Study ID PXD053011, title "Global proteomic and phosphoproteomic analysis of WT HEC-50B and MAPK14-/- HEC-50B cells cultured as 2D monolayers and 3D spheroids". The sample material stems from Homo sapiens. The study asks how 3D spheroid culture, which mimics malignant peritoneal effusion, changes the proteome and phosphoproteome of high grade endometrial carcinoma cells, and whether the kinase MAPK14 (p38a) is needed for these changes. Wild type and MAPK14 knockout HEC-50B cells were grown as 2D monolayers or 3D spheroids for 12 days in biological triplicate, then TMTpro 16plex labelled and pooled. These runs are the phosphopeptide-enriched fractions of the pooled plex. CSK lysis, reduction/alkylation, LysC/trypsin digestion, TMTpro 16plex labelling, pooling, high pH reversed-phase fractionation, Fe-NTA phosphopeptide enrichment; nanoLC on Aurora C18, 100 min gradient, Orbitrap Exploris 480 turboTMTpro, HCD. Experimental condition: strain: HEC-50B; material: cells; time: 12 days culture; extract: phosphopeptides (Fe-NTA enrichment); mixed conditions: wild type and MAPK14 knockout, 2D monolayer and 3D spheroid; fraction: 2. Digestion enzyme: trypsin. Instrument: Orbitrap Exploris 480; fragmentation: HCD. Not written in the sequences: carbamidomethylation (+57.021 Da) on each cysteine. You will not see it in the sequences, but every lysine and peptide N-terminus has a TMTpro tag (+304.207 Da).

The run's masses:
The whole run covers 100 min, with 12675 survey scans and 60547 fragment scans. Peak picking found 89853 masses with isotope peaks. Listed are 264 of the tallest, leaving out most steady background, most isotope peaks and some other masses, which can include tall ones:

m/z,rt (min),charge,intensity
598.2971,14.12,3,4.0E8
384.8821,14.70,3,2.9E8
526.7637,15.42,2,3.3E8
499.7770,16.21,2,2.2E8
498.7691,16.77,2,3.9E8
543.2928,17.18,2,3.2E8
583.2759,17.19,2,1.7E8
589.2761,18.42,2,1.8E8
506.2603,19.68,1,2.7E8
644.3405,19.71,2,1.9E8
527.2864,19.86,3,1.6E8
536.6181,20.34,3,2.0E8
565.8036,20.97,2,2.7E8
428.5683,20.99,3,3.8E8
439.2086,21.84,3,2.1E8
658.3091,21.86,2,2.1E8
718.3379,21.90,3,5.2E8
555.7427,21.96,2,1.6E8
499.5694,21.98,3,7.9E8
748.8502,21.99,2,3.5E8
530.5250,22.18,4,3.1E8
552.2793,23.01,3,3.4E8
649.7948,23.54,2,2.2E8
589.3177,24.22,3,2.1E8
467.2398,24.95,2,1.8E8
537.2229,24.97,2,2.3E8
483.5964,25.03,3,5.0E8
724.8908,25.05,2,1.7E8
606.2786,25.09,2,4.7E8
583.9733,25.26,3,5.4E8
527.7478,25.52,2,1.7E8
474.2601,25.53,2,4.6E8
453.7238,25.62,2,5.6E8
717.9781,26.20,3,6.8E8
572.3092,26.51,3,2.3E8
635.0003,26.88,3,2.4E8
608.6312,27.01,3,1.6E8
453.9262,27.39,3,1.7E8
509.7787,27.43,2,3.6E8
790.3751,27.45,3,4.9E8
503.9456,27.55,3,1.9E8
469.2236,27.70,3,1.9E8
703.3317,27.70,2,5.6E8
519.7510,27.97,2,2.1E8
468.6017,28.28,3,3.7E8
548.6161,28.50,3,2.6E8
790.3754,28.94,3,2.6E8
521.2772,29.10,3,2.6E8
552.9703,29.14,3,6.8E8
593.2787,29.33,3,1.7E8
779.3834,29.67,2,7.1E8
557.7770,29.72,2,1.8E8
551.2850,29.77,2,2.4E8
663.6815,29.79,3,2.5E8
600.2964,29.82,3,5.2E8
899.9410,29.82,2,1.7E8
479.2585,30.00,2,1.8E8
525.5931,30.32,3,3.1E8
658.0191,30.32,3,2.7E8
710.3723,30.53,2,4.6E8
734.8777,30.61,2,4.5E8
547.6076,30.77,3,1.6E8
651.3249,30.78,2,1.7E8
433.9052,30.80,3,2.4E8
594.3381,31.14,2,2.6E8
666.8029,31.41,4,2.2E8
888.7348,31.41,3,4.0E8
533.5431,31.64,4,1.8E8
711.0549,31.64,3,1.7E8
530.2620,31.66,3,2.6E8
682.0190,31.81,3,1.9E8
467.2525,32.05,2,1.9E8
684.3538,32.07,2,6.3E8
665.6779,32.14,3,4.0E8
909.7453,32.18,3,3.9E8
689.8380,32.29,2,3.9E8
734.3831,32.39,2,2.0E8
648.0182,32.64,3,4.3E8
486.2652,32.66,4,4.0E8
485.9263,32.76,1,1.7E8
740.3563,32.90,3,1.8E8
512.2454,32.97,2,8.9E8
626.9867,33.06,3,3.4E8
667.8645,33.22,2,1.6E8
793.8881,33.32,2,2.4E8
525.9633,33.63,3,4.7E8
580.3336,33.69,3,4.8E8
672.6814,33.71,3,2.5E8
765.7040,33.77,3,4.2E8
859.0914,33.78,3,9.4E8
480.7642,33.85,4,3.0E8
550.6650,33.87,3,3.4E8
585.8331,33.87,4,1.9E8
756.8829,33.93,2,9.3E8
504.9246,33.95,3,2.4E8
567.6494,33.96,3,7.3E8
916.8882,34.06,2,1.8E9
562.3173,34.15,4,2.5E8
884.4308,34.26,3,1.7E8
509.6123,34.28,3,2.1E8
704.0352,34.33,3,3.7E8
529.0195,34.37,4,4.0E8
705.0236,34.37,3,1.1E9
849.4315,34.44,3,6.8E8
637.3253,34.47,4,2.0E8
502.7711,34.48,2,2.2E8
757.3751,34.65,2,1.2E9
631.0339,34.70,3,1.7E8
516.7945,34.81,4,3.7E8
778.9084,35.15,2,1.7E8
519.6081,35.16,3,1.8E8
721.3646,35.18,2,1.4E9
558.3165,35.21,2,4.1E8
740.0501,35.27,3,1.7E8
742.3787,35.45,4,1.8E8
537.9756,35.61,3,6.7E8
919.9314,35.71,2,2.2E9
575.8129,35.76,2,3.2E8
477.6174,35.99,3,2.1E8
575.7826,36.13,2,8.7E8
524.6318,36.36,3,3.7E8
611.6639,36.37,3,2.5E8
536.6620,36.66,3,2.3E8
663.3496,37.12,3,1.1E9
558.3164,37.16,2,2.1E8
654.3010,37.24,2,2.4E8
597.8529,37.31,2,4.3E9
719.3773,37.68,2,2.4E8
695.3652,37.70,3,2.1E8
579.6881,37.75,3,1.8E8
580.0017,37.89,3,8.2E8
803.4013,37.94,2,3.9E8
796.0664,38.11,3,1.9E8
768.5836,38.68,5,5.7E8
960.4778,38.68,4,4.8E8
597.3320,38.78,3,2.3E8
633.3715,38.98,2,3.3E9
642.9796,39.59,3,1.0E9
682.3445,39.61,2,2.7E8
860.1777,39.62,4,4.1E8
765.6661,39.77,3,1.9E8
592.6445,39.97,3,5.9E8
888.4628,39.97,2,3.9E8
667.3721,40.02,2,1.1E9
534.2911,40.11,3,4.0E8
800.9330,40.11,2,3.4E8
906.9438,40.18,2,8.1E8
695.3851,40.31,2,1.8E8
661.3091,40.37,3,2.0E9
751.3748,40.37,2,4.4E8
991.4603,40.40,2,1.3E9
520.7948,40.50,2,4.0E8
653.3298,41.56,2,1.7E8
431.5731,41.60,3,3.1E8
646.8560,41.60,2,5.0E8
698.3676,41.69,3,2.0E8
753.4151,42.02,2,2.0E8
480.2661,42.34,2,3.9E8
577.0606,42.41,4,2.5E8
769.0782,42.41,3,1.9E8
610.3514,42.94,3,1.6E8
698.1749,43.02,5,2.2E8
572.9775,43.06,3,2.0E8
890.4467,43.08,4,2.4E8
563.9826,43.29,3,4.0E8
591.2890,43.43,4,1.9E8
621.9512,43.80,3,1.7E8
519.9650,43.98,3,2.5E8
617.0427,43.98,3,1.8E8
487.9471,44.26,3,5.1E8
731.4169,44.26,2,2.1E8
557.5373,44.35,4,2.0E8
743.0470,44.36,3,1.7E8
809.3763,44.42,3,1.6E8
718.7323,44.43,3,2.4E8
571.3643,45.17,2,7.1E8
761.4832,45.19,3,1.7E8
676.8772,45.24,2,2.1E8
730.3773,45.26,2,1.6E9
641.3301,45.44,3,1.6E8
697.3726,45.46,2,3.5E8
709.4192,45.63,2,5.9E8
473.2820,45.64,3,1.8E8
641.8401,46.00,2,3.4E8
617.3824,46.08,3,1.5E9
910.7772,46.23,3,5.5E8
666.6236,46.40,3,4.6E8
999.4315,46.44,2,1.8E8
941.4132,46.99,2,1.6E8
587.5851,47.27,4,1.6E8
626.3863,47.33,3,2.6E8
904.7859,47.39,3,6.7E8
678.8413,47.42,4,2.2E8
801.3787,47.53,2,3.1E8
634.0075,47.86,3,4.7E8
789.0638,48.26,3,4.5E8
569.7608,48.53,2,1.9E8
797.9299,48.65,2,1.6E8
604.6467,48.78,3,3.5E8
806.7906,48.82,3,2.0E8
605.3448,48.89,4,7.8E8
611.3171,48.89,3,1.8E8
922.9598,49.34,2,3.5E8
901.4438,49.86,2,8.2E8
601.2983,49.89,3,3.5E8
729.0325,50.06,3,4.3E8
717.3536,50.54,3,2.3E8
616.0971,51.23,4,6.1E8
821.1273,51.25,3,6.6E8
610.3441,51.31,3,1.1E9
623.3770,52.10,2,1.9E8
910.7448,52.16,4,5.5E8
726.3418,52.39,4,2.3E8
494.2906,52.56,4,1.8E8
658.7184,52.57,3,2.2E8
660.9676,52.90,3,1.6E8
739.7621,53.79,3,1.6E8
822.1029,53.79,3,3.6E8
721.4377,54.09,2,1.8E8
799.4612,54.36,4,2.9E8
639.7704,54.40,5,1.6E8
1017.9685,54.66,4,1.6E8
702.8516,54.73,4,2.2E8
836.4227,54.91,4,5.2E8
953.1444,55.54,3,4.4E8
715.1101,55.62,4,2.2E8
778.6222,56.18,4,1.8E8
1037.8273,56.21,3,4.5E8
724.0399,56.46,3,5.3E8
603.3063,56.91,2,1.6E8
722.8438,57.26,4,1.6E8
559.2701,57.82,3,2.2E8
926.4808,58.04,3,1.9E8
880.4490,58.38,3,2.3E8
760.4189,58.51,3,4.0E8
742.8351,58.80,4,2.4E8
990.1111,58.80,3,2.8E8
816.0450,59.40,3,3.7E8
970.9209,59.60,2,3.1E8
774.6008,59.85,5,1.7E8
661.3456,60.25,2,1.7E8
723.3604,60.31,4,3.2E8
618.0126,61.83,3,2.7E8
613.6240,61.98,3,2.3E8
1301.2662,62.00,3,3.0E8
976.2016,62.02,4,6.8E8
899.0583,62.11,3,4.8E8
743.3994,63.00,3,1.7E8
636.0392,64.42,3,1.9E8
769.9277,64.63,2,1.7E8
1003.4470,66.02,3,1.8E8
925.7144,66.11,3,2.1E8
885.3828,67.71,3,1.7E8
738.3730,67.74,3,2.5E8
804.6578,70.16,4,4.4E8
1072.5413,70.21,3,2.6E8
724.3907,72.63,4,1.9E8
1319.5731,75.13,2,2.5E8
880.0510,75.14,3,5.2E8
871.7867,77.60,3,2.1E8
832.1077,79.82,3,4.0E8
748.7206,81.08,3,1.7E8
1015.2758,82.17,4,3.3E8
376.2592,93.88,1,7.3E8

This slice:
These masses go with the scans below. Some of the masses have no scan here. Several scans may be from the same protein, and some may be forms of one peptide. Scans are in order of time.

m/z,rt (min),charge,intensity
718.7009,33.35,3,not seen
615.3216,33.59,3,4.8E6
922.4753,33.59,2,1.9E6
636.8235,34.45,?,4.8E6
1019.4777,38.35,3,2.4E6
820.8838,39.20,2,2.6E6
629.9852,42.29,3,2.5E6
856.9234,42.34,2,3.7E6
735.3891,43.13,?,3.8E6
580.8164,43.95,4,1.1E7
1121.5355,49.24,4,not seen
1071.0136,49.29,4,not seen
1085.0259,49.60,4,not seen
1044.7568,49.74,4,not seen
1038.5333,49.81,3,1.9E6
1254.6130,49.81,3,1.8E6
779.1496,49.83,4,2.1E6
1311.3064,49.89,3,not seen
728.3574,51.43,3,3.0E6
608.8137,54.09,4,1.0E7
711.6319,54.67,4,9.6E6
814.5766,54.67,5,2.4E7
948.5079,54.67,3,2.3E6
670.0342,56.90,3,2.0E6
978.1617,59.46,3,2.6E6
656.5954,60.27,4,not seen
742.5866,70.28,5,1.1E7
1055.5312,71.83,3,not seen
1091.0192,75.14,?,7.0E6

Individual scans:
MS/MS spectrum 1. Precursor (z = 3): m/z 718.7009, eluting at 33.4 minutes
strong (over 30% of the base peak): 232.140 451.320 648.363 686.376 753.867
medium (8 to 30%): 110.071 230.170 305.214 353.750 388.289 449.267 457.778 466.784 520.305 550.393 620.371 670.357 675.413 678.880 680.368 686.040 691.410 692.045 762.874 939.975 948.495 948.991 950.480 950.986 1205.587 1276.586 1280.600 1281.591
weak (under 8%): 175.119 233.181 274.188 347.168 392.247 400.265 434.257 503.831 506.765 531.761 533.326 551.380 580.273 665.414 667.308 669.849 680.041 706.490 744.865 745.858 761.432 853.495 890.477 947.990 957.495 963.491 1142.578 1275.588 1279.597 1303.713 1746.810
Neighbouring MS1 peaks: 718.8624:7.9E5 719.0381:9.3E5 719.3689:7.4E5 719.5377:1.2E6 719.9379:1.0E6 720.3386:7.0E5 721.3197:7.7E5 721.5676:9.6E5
Explained peaks:
* 451.320 = y1
* 550.393 = y2
* 665.414 = y3
* 853.495 = y5
* 1142.578 = y7
* 506.765 = b5++
* 400.265 = b4-H3PO4++
* 457.778 = b5-H3PO4++
* 753.867 = b10-H3PO4++
* 686.040 = parent-H3PO4+++
* 305.214 = tag ion
* 686.376 = parent-H3PO4+++ 13C
Best candidate: RRLS[Phospho]DCESTDVK 99%
Source protein: Probable helicase senataxin (SETX, Q7Z333)

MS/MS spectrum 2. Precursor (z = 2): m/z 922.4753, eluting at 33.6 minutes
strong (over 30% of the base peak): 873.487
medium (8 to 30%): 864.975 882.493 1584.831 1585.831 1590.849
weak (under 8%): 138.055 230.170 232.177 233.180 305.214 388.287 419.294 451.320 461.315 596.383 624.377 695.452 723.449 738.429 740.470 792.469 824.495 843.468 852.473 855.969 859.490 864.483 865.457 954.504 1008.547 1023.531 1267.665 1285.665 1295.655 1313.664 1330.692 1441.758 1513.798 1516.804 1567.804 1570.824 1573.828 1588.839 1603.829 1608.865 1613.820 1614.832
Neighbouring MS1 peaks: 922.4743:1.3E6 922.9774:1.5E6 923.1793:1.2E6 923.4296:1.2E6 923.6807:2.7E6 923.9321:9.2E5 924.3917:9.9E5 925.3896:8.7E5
Explained peaks:
* 451.320 = y1
* 738.429 = y4
* 954.504 = y6
* 461.315 = b1
* 624.377 = b2
* 723.449 = b3
* 1023.531 = y7-H3PO4
* 1285.665 = y9-H3PO4
* 792.469 = b4-H3PO4
* 1008.547 = b6-H3PO4
* 1295.655 = b9-H3PO4
* 596.383 = a2
* 695.452 = a3
* 873.487 = parent-H3PO4++
* 305.214 = tag ion
Best candidate: RYVS[Phospho]SEGTEK 98%
Source protein: Ankyrin-2 (ANK2, Q01484)

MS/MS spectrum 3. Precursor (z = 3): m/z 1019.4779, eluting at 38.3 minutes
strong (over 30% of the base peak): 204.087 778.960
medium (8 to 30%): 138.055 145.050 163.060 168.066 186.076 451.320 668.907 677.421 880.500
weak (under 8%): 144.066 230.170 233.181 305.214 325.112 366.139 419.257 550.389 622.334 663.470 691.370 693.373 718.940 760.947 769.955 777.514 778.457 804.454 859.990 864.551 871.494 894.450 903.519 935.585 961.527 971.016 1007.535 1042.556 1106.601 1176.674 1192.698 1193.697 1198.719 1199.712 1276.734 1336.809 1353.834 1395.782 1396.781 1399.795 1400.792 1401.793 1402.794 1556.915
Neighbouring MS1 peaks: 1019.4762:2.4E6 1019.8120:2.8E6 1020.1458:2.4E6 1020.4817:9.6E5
Explained peaks:
* 451.320 = y1
* 550.389 = y2
* 663.470 = y3
* 777.514 = y4
* 864.551 = y5
* 935.585 = y6
* 419.257 = b1
* 691.370 = b4
* 804.454 = b5
* 903.519 = b6
* 138.055 = ox HexNAc fragment
* 144.066 = ox HexNAc fragment
* 168.066 = ox HexNAc-2H2O
* 186.076 = ox HexNAc-H2O
* 204.087 = ox HexNAc
* 366.139 = ox HexHexNAc
* 677.421 = Y0++
* 778.960 = Y1++
* 880.500 = Y2++
* 961.527 = Y3++
* 1042.556 = Y4++
* 1353.834 = Y0
* 1556.915 = Y1
* 305.214 = tag ion
Best candidate: N[Glycan:HexNAc2Hex8]ASNLVK 90%
Source protein: Transforming growth factor beta-2 proprotein (TGFB2, P61812)

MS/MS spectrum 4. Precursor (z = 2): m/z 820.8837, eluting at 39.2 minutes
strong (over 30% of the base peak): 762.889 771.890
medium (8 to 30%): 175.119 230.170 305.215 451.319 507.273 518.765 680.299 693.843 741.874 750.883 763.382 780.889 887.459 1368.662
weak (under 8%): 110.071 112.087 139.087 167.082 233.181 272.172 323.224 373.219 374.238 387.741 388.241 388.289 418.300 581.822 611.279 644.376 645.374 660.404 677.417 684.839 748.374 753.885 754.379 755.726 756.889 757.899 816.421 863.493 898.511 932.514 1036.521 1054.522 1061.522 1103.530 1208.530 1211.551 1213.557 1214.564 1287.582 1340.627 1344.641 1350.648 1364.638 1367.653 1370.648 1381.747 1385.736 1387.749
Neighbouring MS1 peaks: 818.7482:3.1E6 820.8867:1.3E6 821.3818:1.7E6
Explained peaks:
* 175.119 = y1
* 611.279 = y5
* 507.273 = b2
* 863.493 = b5
* 680.299 = y6-H3PO4
* 1036.521 = y9-H3PO4
* 518.765 = y9-H3PO4++
* 932.514 = b6-H3PO4
* 1368.662 = b10-H3PO4
* 684.839 = b10-H3PO4++
* 771.890 = parent-H3PO4++
* 112.087 = immonium R-NH3
* 305.215 = tag ion
Best candidate: SDSLRS[Phospho]FSSDR 85%
Source protein: Ankyrin-2 (ANK2, Q01484)

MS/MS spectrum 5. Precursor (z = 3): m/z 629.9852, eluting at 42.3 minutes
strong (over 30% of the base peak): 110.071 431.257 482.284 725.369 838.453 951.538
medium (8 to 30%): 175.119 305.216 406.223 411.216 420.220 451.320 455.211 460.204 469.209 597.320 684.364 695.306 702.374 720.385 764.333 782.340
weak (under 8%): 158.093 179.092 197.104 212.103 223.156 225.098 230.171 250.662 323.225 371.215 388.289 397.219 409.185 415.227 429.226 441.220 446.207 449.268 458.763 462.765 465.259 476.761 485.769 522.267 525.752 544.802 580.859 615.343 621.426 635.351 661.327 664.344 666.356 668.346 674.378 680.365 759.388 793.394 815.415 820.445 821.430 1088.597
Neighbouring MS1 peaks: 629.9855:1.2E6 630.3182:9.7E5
Explained peaks:
* 175.119 = y1
* 482.284 = y4
* 668.346 = y6
* 725.369 = y7
* 838.453 = y8
* 951.538 = y9
* 1088.597 = y10
* 544.802 = y10++
* 680.365 = y13++
* 469.209 = b6++
* 525.752 = b7++
* 158.093 = y1-NH3
* 465.259 = y4-NH3
* 820.445 = y8-H2O
* 821.430 = y8-NH3
* 411.216 = y8-NH3++
* 431.257 = b2-H3PO4
* 615.343 = b4-H3PO4
* 695.306 = b4-H2O
* 702.374 = b5-H3PO4
* 782.340 = b5-H2O
* 420.220 = b6-H3PO4++
* 460.204 = b6-H2O++
* 476.761 = b7-H3PO4++
* 197.104 = internal SH-CO
* 225.098 = internal SH
* 409.185 = internal PSSH
* 522.267 = internal PSSHL
* 635.351 = internal PSSHLL
* 110.071 = immonium H
* 305.216 = tag ion
Best candidate: GS[Phospho]PSSHLLGADHGLR 90%
Source protein: Pre-mRNA-processing factor 40 homolog B (PRPF40B, Q6NWY9)

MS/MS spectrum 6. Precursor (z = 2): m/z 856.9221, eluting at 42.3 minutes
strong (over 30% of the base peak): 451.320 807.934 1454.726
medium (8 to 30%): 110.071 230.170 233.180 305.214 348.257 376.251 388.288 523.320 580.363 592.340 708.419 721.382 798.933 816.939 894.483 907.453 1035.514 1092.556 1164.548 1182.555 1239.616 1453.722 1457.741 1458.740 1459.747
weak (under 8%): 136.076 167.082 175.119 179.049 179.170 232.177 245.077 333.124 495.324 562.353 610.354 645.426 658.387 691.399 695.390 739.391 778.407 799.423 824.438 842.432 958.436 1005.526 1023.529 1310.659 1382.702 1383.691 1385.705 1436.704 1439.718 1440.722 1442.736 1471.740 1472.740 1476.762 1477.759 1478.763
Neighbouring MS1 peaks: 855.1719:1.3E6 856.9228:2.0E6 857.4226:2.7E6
Explained peaks:
* 451.320 = y1
* 580.363 = y2
* 708.419 = y3
* 894.483 = y5
* 1023.529 = y6
* 376.251 = b1
* 523.320 = b2
* 562.353 = y2-H2O
* 691.399 = y3-NH3
* 1005.526 = y6-H2O
* 1092.556 = y7-H3PO4
* 1239.616 = y8-H3PO4
* 592.340 = b3-H3PO4
* 721.382 = b4-H3PO4
* 778.407 = b5-H3PO4
* 907.453 = b6-H3PO4
* 1035.514 = b7-H3PO4
* 1164.548 = b8-H3PO4
* 348.257 = a1
* 495.324 = a2
* 807.934 = parent-H3PO4++
* 305.214 = tag ion
Best candidate: AFS[Phospho]EGEQEK 99%
Source protein: Probable helicase senataxin (SETX, Q7Z333)

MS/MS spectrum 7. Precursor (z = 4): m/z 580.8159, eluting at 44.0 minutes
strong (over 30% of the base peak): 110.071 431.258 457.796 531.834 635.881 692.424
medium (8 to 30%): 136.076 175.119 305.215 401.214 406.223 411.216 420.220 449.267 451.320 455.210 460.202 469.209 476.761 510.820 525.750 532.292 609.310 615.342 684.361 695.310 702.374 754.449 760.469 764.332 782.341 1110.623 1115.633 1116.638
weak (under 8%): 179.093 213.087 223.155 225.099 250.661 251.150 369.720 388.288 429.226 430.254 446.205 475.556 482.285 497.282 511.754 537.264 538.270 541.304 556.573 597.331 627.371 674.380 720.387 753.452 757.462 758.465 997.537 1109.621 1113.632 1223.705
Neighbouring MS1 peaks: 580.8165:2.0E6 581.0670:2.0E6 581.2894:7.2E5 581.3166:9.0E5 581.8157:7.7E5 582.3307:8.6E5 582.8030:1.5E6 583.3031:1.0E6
Explained peaks:
* 451.320 = y1
* 457.796 = y5++
* 635.881 = y9++
* 692.424 = y10++
* 469.209 = b6++
* 525.750 = b7++
* 627.371 = y9-NH3++
* 431.258 = b2-H3PO4
* 615.342 = b4-H3PO4
* 695.310 = b4-H2O
* 702.374 = b5-H3PO4
* 782.341 = b5-H2O
* 420.220 = b6-H3PO4++
* 460.202 = b6-H2O++
* 476.761 = b7-H3PO4++
* 597.331 = b10-H3PO4++
* 223.155 = internal HL-CO
* 225.099 = internal SH
* 251.150 = internal HL
* 110.071 = immonium H
* 305.215 = tag ion
Best candidate: GS[Phospho]PSSHLLGADHGLRK 90% / GSPS[Phospho]SHLLGADHGLRK 5%
The doubt is over which residue is modified.
Source protein: Pre-mRNA-processing factor 40 homolog B (PRPF40B, Q6NWY9)

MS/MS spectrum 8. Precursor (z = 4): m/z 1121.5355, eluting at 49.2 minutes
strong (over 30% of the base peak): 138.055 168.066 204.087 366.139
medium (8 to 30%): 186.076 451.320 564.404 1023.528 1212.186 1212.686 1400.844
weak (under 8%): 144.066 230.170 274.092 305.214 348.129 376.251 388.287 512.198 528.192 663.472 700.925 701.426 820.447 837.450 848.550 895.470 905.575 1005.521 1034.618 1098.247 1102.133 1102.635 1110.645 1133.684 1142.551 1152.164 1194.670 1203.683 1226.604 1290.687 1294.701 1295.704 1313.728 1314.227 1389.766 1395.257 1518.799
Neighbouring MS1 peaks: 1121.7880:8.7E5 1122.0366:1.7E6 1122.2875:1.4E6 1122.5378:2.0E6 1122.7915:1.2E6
Explained peaks:
* 451.320 = y1
* 564.404 = y2
* 663.472 = y3
* 848.550 = y5
* 905.575 = y6
* 1034.618 = y7
* 1133.684 = y8
* 1400.844 = y11
* 700.925 = y11++
* 376.251 = b1
* 820.447 = b5
* 138.055 = ox HexNAc fragment
* 144.066 = ox HexNAc fragment
* 168.066 = ox HexNAc-2H2O
* 186.076 = ox HexNAc-H2O
* 204.087 = ox HexNAc
* 274.092 = ox NeuAc-H2O
* 366.139 = ox HexHexNAc
* 512.198 = ox HexHexNAcFuc
* 528.192 = ox Hex2HexNAc
* 1110.645 = Y0++
* 1212.186 = Y1++
* 1313.728 = Y2++
* 305.214 = tag ion
* 701.426 = y11++ 13C
* 1212.686 = Y1++ 13C
* 1314.227 = Y2++ 13C
Best candidate: ANTTQPGIVEGGQVLK carrying about 2263 Da of N-glycan of unsettled composition 90%
Source protein: Integrin alpha-V (ITGAV, P06756)

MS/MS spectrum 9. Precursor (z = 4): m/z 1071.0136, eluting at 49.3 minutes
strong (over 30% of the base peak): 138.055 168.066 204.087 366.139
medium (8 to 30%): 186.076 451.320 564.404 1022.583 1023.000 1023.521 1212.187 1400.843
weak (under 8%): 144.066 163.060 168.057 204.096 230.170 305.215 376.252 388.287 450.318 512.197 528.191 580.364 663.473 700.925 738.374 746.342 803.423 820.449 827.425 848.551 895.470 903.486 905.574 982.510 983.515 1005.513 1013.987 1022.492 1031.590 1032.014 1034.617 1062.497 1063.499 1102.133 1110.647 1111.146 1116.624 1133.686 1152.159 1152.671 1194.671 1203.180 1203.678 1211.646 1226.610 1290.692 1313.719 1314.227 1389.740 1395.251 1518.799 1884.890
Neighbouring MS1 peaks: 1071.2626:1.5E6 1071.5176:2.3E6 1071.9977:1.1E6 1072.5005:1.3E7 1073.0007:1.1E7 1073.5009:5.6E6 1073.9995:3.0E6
Explained peaks:
* 451.320 = y1
* 564.404 = y2
* 663.473 = y3
* 848.551 = y5
* 905.574 = y6
* 1034.617 = y7
* 1133.686 = y8
* 1400.843 = y11
* 700.925 = y11++
* 376.252 = b1
* 820.449 = b5
* 803.423 = b5-NH3
* 138.055 = ox HexNAc fragment
* 144.066 = ox HexNAc fragment
* 168.066 = ox HexNAc-2H2O
* 186.076 = ox HexNAc-H2O
* 204.087 = ox HexNAc
* 366.139 = ox HexHexNAc
* 512.197 = ox HexHexNAcFuc
* 528.191 = ox Hex2HexNAc
* 1110.647 = Y0++
* 1212.187 = Y1++
* 1313.719 = Y2++
* 305.215 = tag ion
* 1111.146 = Y0++ 13C
* 1314.227 = Y2++ 13C
Best candidate: ANTTQPGIVEGGQVLK plus an N-glycan near 2061 Da; its composition is open 90%
Source protein: Integrin alpha-V (ITGAV, P06756)

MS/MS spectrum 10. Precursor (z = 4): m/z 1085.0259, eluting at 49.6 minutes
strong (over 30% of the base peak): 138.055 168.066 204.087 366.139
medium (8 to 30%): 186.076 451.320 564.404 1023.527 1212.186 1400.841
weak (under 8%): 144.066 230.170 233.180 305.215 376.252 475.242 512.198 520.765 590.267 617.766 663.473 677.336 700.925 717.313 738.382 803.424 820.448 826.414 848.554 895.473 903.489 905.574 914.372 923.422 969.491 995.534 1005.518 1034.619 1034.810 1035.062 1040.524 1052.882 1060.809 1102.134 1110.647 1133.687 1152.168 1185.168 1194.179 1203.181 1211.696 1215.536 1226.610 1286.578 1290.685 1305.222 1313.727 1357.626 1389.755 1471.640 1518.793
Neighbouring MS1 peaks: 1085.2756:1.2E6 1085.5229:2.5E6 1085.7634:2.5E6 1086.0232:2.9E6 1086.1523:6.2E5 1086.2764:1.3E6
Explained peaks:
* 451.320 = y1
* 564.404 = y2
* 663.473 = y3
* 848.554 = y5
* 905.574 = y6
* 1034.619 = y7
* 1133.687 = y8
* 1400.841 = y11
* 700.925 = y11++
* 376.252 = b1
* 820.448 = b5
* 803.424 = b5-NH3
* 138.055 = ox HexNAc fragment
* 144.066 = ox HexNAc fragment
* 168.066 = ox HexNAc-2H2O
* 186.076 = ox HexNAc-H2O
* 204.087 = ox HexNAc
* 366.139 = ox HexHexNAc
* 1110.647 = Y0++
* 1212.186 = Y1++
* 1313.727 = Y2++
* 305.215 = tag ion
Best candidate: ANTTQPGIVEGGQVLK carrying about 2117 Da of N-glycan of unsettled composition 90%
Source protein: Integrin alpha-V (ITGAV, P06756)

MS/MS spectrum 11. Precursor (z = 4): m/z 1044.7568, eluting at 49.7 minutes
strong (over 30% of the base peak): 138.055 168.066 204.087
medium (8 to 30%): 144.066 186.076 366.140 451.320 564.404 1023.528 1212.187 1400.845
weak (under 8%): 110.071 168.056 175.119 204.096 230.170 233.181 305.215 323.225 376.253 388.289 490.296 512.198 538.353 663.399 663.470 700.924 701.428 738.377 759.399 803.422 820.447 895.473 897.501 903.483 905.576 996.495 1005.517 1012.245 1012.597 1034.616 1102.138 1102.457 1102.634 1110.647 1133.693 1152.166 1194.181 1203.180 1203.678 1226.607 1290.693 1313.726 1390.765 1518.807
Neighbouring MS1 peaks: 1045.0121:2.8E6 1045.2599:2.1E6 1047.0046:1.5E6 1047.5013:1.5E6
Explained peaks:
* 451.320 = y1
* 564.404 = y2
* 663.470 = y3
* 905.576 = y6
* 1034.616 = y7
* 1133.693 = y8
* 1400.845 = y11
* 700.924 = y11++
* 376.253 = b1
* 490.296 = b2
* 820.447 = b5
* 803.422 = b5-NH3
* 138.055 = ox HexNAc fragment
* 144.066 = ox HexNAc fragment
* 168.066 = ox HexNAc-2H2O
* 186.076 = ox HexNAc-H2O
* 204.087 = ox HexNAc
* 366.140 = ox HexHexNAc
* 512.198 = ox HexHexNAcFuc
* 1110.647 = Y0++
* 1212.187 = Y1++
* 1313.726 = Y2++
* 305.215 = tag ion
* 701.428 = y11++ 13C
Best candidate: ANTTQPGIVEGGQVLK with an N-glycan of about 1956 Da, composition not settled 90%
Source protein: Integrin alpha-V (ITGAV, P06756)

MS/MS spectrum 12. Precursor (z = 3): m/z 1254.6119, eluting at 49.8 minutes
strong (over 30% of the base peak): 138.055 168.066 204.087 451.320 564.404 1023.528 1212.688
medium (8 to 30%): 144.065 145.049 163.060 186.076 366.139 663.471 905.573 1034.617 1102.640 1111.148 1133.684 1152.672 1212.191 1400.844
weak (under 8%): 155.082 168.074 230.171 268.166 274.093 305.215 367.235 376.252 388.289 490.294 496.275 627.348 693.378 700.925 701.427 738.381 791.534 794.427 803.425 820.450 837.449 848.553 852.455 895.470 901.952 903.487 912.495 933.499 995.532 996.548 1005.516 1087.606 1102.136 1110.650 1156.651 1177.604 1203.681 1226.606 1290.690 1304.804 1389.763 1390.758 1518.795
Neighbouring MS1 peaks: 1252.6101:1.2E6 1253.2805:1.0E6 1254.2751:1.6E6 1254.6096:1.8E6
Explained peaks:
* 451.320 = y1
* 564.404 = y2
* 663.471 = y3
* 791.534 = y4
* 848.553 = y5
* 905.573 = y6
* 1034.617 = y7
* 1133.684 = y8
* 1400.844 = y11
* 700.925 = y11++
* 376.252 = b1
* 490.294 = b2
* 820.450 = b5
* 1087.606 = b8
* 803.425 = b5-NH3
* 138.055 = ox HexNAc fragment
* 144.065 = ox HexNAc fragment
* 168.066 = ox HexNAc-2H2O
* 186.076 = ox HexNAc-H2O
* 204.087 = ox HexNAc
* 366.139 = ox HexHexNAc
* 1110.650 = Y0++
* 1212.191 = Y1++
* 155.082 = internal PG
* 268.166 = internal PGI
* 367.235 = internal PGIV
* 496.275 = internal PGIVE
* 305.215 = tag ion
* 701.427 = y11++ 13C
* 1111.148 = Y0++ 13C
* 1212.688 = Y1++ 13C
Best candidate: AN[Glycan:HexNAc2Hex7]TTQPGIVEGGQVLK at M+1 90%
Source protein: Integrin alpha-V (ITGAV, P06756)

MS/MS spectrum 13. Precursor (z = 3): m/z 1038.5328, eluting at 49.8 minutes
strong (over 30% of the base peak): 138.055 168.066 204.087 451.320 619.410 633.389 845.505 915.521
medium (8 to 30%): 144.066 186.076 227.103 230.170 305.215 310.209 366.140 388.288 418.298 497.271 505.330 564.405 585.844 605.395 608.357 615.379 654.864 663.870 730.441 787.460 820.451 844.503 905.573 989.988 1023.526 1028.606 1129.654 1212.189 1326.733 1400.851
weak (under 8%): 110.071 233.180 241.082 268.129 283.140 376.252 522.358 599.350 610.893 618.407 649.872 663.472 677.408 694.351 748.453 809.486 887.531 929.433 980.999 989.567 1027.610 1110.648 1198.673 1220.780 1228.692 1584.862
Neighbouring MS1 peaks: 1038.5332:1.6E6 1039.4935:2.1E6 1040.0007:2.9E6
Explained peaks:
* 451.320 = y1
* 564.405 = y2
* 663.472 = y3
* 905.573 = y6
* 1400.851 = y11
* 376.252 = b1
* 820.451 = b5
* 615.379 = y9-NH3++
* 138.055 = ox HexNAc fragment
* 144.066 = ox HexNAc fragment
* 168.066 = ox HexNAc-2H2O
* 186.076 = ox HexNAc-H2O
* 204.087 = ox HexNAc
* 366.140 = ox HexHexNAc
* 1110.648 = Y0++
* 1212.189 = Y1++
* 283.140 = internal QPG
* 305.215 = tag ion
Best candidate: AN[Glycan:HexNAc2Hex3]TTQPGIVEGGQVLK at M+1 90%
Source protein: Integrin alpha-V (ITGAV, P06756)

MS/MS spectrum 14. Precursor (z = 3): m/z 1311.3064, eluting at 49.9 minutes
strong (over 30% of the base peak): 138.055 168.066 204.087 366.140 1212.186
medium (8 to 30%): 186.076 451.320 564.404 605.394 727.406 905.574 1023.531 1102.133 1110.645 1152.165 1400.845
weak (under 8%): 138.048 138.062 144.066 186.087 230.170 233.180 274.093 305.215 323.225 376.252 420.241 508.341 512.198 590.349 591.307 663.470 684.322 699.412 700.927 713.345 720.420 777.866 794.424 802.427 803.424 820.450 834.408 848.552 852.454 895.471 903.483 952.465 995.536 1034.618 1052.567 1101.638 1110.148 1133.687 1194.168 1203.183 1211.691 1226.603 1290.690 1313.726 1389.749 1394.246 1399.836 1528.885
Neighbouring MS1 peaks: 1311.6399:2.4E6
Explained peaks:
* 451.320 = y1
* 564.404 = y2
* 663.470 = y3
* 848.552 = y5
* 905.574 = y6
* 1034.618 = y7
* 1133.687 = y8
* 1400.845 = y11
* 700.927 = y11++
* 376.252 = b1
* 820.450 = b5
* 803.424 = b5-NH3
* 138.055 = ox HexNAc fragment
* 144.066 = ox HexNAc fragment
* 168.066 = ox HexNAc-2H2O
* 186.076 = ox HexNAc-H2O
* 204.087 = ox HexNAc
* 366.140 = ox HexHexNAc
* 512.198 = ox HexHexNAcFuc
* 1110.645 = Y0++
* 1212.186 = Y1++
* 1313.726 = Y2++
* 186.087 = internal GQ
* 305.215 = tag ion
Best candidate: ANTTQPGIVEGGQVLK with an N-glycan of about 1712 Da, composition not settled 90%
Source protein: Integrin alpha-V (ITGAV, P06756)

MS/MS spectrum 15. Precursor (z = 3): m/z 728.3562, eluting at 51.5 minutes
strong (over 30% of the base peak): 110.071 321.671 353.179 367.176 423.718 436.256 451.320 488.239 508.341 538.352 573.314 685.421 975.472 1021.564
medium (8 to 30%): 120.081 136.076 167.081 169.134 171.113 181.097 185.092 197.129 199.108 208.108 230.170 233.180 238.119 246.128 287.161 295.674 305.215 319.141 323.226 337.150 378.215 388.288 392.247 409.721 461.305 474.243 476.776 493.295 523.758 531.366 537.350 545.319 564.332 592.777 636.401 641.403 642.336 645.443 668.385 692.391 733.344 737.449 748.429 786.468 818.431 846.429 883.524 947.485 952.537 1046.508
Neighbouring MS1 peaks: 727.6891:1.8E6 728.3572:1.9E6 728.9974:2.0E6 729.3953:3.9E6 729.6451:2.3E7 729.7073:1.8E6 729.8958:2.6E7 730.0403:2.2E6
Explained peaks:
* 451.320 = y1
* 538.352 = y2
* 685.421 = y3
* 786.468 = y4
* 883.524 = y5
* 436.256 = b1
* 573.314 = b2
* 287.161 = b2++
* 733.344 = b3
* 367.176 = b3++
* 846.429 = b4
* 423.718 = b4++
* 975.472 = b5
* 488.239 = b5++
* 1046.508 = b6
* 523.758 = b6++
* 952.537 = y6-H3PO4
* 476.776 = y6-H3PO4++
* 545.319 = a2
* 818.431 = a4
* 171.113 = internal PT-CO
* 181.097 = internal PT-H2O
* 199.108 = internal PT
* 110.071 = immonium H
* 120.081 = immonium F
* 305.215 = tag ion
Best candidate: MHCLEASS[Phospho]PTFSK 95%
Source protein: Probable helicase senataxin (SETX, Q7Z333)

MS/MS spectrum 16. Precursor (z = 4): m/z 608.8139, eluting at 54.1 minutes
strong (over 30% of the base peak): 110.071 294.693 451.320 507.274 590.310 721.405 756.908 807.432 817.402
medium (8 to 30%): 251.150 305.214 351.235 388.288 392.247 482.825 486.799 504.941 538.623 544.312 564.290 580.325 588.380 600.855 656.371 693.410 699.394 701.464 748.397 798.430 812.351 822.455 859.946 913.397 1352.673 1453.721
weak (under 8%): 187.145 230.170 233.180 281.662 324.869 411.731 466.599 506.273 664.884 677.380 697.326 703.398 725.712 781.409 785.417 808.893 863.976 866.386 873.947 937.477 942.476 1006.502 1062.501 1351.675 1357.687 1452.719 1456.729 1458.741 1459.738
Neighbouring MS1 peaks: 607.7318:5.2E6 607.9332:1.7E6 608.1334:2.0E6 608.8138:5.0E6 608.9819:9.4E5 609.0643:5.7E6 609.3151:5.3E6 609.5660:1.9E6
Explained peaks:
* 451.320 = y1
* 588.380 = y2
* 294.693 = y2++
* 701.464 = y3
* 351.235 = y3++
* 486.799 = y5++
* 324.869 = y5+++
* 544.312 = y6++
* 600.855 = y7++
* 664.884 = y8++
* 392.247 = b1
* 507.274 = b2
* 721.405 = b4
* 822.455 = b5
* 937.477 = b6
* 866.386 = b12++
* 656.371 = y8-NH3++
* 699.394 = y9-H3PO4++
* 756.908 = y10-H3PO4++
* 807.432 = y11-H3PO4++
* 863.976 = y12-H3PO4++
* 590.310 = b3-H2O
* 703.398 = b4-H2O
* 1006.502 = b7-H3PO4
* 817.402 = b12-H3PO4++
* 873.947 = b13-H3PO4++
* 942.476 = b14-H3PO4++
* 580.325 = a3
* 693.410 = a4
* 251.150 = internal LH
* 110.071 = immonium H
* 305.214 = tag ion
Best candidate: SDTLTDS[Phospho]QIDRDLHK 99%
Source protein: Probable helicase senataxin (SETX, Q7Z333)

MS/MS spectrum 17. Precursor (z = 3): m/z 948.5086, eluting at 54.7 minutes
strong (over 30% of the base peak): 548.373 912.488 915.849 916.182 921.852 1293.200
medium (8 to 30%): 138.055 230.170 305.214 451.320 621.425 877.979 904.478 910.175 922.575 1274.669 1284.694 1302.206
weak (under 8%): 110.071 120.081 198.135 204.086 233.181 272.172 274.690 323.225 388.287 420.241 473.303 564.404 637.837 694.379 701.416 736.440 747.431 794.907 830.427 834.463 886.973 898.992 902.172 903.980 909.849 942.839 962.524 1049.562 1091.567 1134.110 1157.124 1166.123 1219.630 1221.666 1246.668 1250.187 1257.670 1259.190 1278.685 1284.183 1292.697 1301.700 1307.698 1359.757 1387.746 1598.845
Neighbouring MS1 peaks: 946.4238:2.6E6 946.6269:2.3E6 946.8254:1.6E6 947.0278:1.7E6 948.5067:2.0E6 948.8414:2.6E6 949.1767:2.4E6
Explained peaks:
* 451.320 = y1
* 564.404 = y2
* 621.425 = y3
* 922.575 = y6
* 420.241 = b1
* 1274.669 = b8
* 637.837 = b8++
* 1387.746 = b9
* 694.379 = b9++
* 1598.845 = b11
* 877.979 = b12++
* 736.440 = y11-H3PO4++
* 912.488 = b13-H3PO4++
* 1091.567 = b17-H3PO4++
* 1246.668 = a8
* 1359.757 = a9
* 915.849 = parent-H3PO4+++
* 942.839 = parent-NH3+++
* 120.081 = immonium F
* 305.214 = tag ion
* 916.182 = parent-H3PO4+++ 13C
Best candidate: DRELQQAELPNRS[Phospho]PGFGIK 99%
Source protein: Pre-mRNA-processing factor 40 homolog B (PRPF40B, Q6NWY9)

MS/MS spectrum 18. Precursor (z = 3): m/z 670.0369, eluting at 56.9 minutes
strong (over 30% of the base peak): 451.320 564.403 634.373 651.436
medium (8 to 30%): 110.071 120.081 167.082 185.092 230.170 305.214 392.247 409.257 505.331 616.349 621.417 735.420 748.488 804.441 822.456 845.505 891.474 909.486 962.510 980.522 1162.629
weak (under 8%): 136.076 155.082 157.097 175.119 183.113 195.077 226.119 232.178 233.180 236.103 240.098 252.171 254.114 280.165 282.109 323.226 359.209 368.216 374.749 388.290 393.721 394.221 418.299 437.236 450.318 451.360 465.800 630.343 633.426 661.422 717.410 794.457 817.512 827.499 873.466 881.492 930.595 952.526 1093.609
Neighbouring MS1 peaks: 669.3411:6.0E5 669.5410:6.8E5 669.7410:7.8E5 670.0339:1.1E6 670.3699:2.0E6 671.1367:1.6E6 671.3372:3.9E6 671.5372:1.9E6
Explained peaks:
* 451.320 = y1
* 564.403 = y2
* 651.436 = y3
* 748.488 = y4
* 374.749 = y4++
* 392.247 = b1
* 505.331 = b2
* 634.373 = b3
* 735.420 = b4
* 822.456 = b5
* 909.486 = b6
* 980.522 = b7
* 1093.609 = b8
* 633.426 = y3-H2O
* 817.512 = y5-H3PO4
* 409.257 = y5-H3PO4++
* 930.595 = y6-H3PO4
* 465.800 = y6-H3PO4++
* 717.410 = b4-H2O
* 804.441 = b5-H2O
* 891.474 = b6-H2O
* 962.510 = b7-H2O
* 1162.629 = b9-H3PO4
* 794.457 = a5
* 881.492 = a6
* 952.526 = a7
* 157.097 = internal PS-CO
* 167.082 = internal PS-H2O
* 185.092 = internal PS
* 305.214 = tag ion
Best candidate: SLETSSALS[Phospho]PSLK 99%
Source protein: Probable helicase senataxin (SETX, Q7Z333)

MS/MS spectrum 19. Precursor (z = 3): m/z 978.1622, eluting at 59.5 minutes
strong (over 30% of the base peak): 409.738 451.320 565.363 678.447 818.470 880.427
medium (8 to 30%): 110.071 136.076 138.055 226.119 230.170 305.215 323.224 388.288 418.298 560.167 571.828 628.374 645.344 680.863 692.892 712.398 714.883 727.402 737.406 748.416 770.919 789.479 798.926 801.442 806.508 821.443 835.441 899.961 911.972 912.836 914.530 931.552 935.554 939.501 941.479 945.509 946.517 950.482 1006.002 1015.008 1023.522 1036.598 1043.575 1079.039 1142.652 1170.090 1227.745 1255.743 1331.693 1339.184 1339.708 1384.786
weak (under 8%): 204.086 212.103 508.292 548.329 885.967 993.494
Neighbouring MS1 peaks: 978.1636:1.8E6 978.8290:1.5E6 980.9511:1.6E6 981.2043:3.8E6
Explained peaks:
* 451.320 = y1
* 565.363 = y2
* 678.447 = y3
* 806.508 = y4
* 935.554 = y5
* 1036.598 = y6
* 418.298 = b1
* 818.470 = b4
* 409.738 = b4++
* 931.552 = b5
* 1142.652 = b7
* 571.828 = b7++
* 1255.743 = b8
* 628.374 = b8++
* 1384.786 = b9
* 692.892 = b9++
* 789.479 = y4-NH3
* 801.442 = b4-NH3
* 914.530 = b5-NH3
* 727.402 = b10-H3PO4++
* 770.919 = b11-H3PO4++
* 835.441 = b12-H3PO4++
* 899.961 = b13-H3PO4++
* 950.482 = b14-H3PO4++
* 1015.008 = b15-H3PO4++
* 1079.039 = b16-H3PO4++
* 1227.745 = a8
* 945.509 = parent-H3PO4+++
* 212.103 = internal PN
* 305.215 = tag ion
Best candidate: IREDLPNLES[Phospho]SEETEQINK 90% / IREDLPNLESS[Phospho]EETEQINK 10%
The doubt is over which residue is modified.
Source protein: Vacuolar protein sorting-associated protein 35 (VPS35, Q96QK1)

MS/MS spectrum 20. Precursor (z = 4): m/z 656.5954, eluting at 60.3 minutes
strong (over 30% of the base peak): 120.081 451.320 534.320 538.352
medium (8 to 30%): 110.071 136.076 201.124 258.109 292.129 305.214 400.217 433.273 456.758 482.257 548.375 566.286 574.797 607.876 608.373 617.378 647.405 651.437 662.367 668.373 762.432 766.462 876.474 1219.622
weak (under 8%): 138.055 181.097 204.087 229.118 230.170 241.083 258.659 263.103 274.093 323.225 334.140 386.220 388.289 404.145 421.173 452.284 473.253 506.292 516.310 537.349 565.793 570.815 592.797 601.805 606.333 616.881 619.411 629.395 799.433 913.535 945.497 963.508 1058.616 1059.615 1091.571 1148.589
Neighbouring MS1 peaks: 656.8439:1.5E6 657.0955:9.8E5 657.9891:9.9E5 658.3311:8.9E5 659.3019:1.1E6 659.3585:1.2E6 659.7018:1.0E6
Explained peaks:
* 451.320 = y1
* 538.352 = y2
* 651.437 = y3
* 766.462 = y4
* 913.535 = y5
* 433.273 = b1
* 534.320 = b2
* 647.405 = b3
* 762.432 = b4
* 876.474 = b5
* 963.508 = b6
* 1091.571 = b7
* 1148.589 = b8
* 1219.622 = b9
* 516.310 = b2-H2O
* 629.395 = b3-H2O
* 945.497 = b6-H2O
* 619.411 = a3
* 201.124 = internal IS
* 229.118 = internal ID
* 258.109 = internal QE
* 263.103 = internal FD
* 292.129 = internal YQ
* 334.140 = internal AFD
* 421.173 = internal YQE
* 120.081 = immonium F
* 136.076 = immonium Y
* 305.214 = tag ion
Best candidate: QTIDNSQGAYQEAFDISK 99%
Source protein: 14-3-3 protein theta (YWHAQ, P27348)

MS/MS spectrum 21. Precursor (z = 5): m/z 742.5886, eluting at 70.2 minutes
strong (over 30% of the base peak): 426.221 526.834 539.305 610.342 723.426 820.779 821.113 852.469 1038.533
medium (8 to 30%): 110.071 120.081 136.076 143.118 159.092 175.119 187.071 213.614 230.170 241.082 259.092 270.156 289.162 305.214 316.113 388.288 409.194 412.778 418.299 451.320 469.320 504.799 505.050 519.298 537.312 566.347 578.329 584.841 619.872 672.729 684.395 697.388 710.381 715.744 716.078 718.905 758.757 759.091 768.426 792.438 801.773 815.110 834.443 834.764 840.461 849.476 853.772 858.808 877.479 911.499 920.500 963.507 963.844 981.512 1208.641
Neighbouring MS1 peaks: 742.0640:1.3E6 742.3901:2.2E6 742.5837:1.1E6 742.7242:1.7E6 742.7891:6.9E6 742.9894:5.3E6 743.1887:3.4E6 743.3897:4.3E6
Explained peaks:
* 175.119 = y1
* 289.162 = y2
* 426.221 = y3
* 213.614 = y3++
* 539.305 = y4
* 270.156 = y4++
* 610.342 = y5
* 723.426 = y6
* 852.469 = y7
* 981.512 = y8
* 1038.533 = y9
* 1208.641 = y11
* 412.778 = b2++
* 469.320 = b3++
* 526.834 = b4++
* 619.872 = b5++
* 684.395 = b6++
* 409.194 = y3-NH3
* 963.507 = y8-H2O
* 718.905 = b7-H3PO4++
* 792.438 = b8-H3PO4++
* 187.071 = internal EG
* 241.082 = internal EE-H2O
* 259.092 = internal EE
* 316.113 = internal EEG
* 110.071 = immonium H
* 120.081 = immonium F
* 159.092 = immonium W
* 305.214 = tag ion
Best candidate: SKLDWES[Phospho]FKEEEGIGEELAIHNR 99%
Source protein: Craniofacial development protein 1 (CFDP1, Q9UEE9)

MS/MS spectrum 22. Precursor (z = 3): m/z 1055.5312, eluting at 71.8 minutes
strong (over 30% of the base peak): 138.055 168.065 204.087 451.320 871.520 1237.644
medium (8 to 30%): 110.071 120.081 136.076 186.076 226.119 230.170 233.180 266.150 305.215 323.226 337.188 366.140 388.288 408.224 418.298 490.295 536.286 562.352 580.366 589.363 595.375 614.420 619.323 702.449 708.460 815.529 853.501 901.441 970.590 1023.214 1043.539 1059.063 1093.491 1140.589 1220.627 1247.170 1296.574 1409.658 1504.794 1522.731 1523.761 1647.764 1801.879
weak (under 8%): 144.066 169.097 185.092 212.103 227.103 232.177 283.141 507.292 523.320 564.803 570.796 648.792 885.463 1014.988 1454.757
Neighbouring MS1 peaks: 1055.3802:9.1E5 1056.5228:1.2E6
Explained peaks:
* 451.320 = y1
* 580.366 = y2
* 490.295 = b2
* 589.363 = b3
* 702.449 = b4
* 815.529 = b5
* 562.352 = y2-H2O
* 305.215 = tag ion
Best candidate: GQVIIIS[Phospho]DSDDDDDERILSLEK at M+1 45% / GQVIIISDSDDDDDERILS[Phospho]LEK at M+1 20% / GQVIIISDS[Phospho]DDDDDERILSLEK at M+1 15%
The doubt is over which residue is modified.
Source protein: Probable helicase senataxin (SETX, Q7Z333)

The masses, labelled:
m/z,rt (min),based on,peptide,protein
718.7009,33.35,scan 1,RRLS[Phospho]DCESTDVK,SETX
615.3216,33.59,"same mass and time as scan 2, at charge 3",RYVS[Phospho]SEGTEK,ANK2
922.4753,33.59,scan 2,RYVS[Phospho]SEGTEK,ANK2
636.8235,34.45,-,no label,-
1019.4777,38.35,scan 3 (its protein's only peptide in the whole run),N[Glycan:HexNAc2Hex8]ASNLVK,TGFB2 (rests on one peptide)
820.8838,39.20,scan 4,SDSLRS[Phospho]FSSDR,ANK2
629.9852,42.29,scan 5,GS[Phospho]PSSHLLGADHGLR,PRPF40B
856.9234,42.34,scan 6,AFS[Phospho]EGEQEK,SETX
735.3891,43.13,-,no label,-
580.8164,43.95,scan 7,GS[Phospho]PSSHLLGADHGLRK (site uncertain),PRPF40B
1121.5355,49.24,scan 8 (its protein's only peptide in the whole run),"ANTTQPGIVEGGQVLK, glycosylated (about 2263 Da of glycan, composition uncertain)",ITGAV (rests on one peptide)
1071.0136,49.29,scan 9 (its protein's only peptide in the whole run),ANTTQPGIVEGGQVLK plus an N-glycan near 2061 Da; its composition is open,ITGAV (rests on one peptide)
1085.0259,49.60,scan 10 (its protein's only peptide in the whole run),"ANTTQPGIVEGGQVLK with an N-glycan of about 2117 Da, composition not settled",ITGAV (rests on one peptide)
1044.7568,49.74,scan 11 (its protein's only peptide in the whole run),"ANTTQPGIVEGGQVLK with an N-glycan of about 1956 Da, composition not settled",ITGAV (rests on one peptide)
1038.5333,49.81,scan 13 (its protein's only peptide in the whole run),AN[Glycan:HexNAc2Hex3]TTQPGIVEGGQVLK at M+1,ITGAV (rests on one peptide)
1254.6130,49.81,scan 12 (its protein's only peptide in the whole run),AN[Glycan:HexNAc2Hex7]TTQPGIVEGGQVLK at M+1,ITGAV (rests on one peptide)
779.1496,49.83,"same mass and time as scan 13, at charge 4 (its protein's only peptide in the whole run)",AN[Glycan:HexNAc2Hex3]TTQPGIVEGGQVLK at M+1,ITGAV (rests on one peptide)
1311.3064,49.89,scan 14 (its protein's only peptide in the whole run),"ANTTQPGIVEGGQVLK with an N-glycan of about 1712 Da, composition not settled",ITGAV (rests on one peptide)
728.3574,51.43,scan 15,MHCLEASS[Phospho]PTFSK,SETX
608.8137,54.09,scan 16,SDTLTDS[Phospho]QIDRDLHK,SETX
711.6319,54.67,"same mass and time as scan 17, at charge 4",DRELQQAELPNRS[Phospho]PGFGIK,PRPF40B
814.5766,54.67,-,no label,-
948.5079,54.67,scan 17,DRELQQAELPNRS[Phospho]PGFGIK,PRPF40B
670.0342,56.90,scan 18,SLETSSALS[Phospho]PSLK,SETX
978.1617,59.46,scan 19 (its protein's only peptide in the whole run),IREDLPNLES[Phospho]SEETEQINK (site uncertain),VPS35 (rests on one peptide)
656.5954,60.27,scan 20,QTIDNSQGAYQEAFDISK,YWHAQ
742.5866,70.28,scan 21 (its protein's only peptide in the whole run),SKLDWES[Phospho]FKEEEGIGEELAIHNR,CFDP1 (rests on one peptide)
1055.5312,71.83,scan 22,GQVIIIS[Phospho]DSDDDDDERILSLEK at M+1 (site uncertain),SETX
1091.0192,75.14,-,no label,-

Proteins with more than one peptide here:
- Scans 1, 6, 15, 16, 18 and 22: 6 peptides of Probable helicase senataxin (SETX, Q7Z333). These scans cover residues 635-647, 950-964, 1011-1032, 1363-1374, 1613-1625 and 2637-2645 of its 2677 residues.
- Scans 2 and 4: 2 peptides of Ankyrin-2 (ANK2, Q01484). These scans cover residues 896-906 and 3906-3915 of its 3957 residues.
- Scans 5, 7 and 17: 3 peptides of Pre-mRNA-processing factor 40 homolog B (PRPF40B, Q6NWY9). These scans cover residues 763-778 and 820-838 of its 871 residues.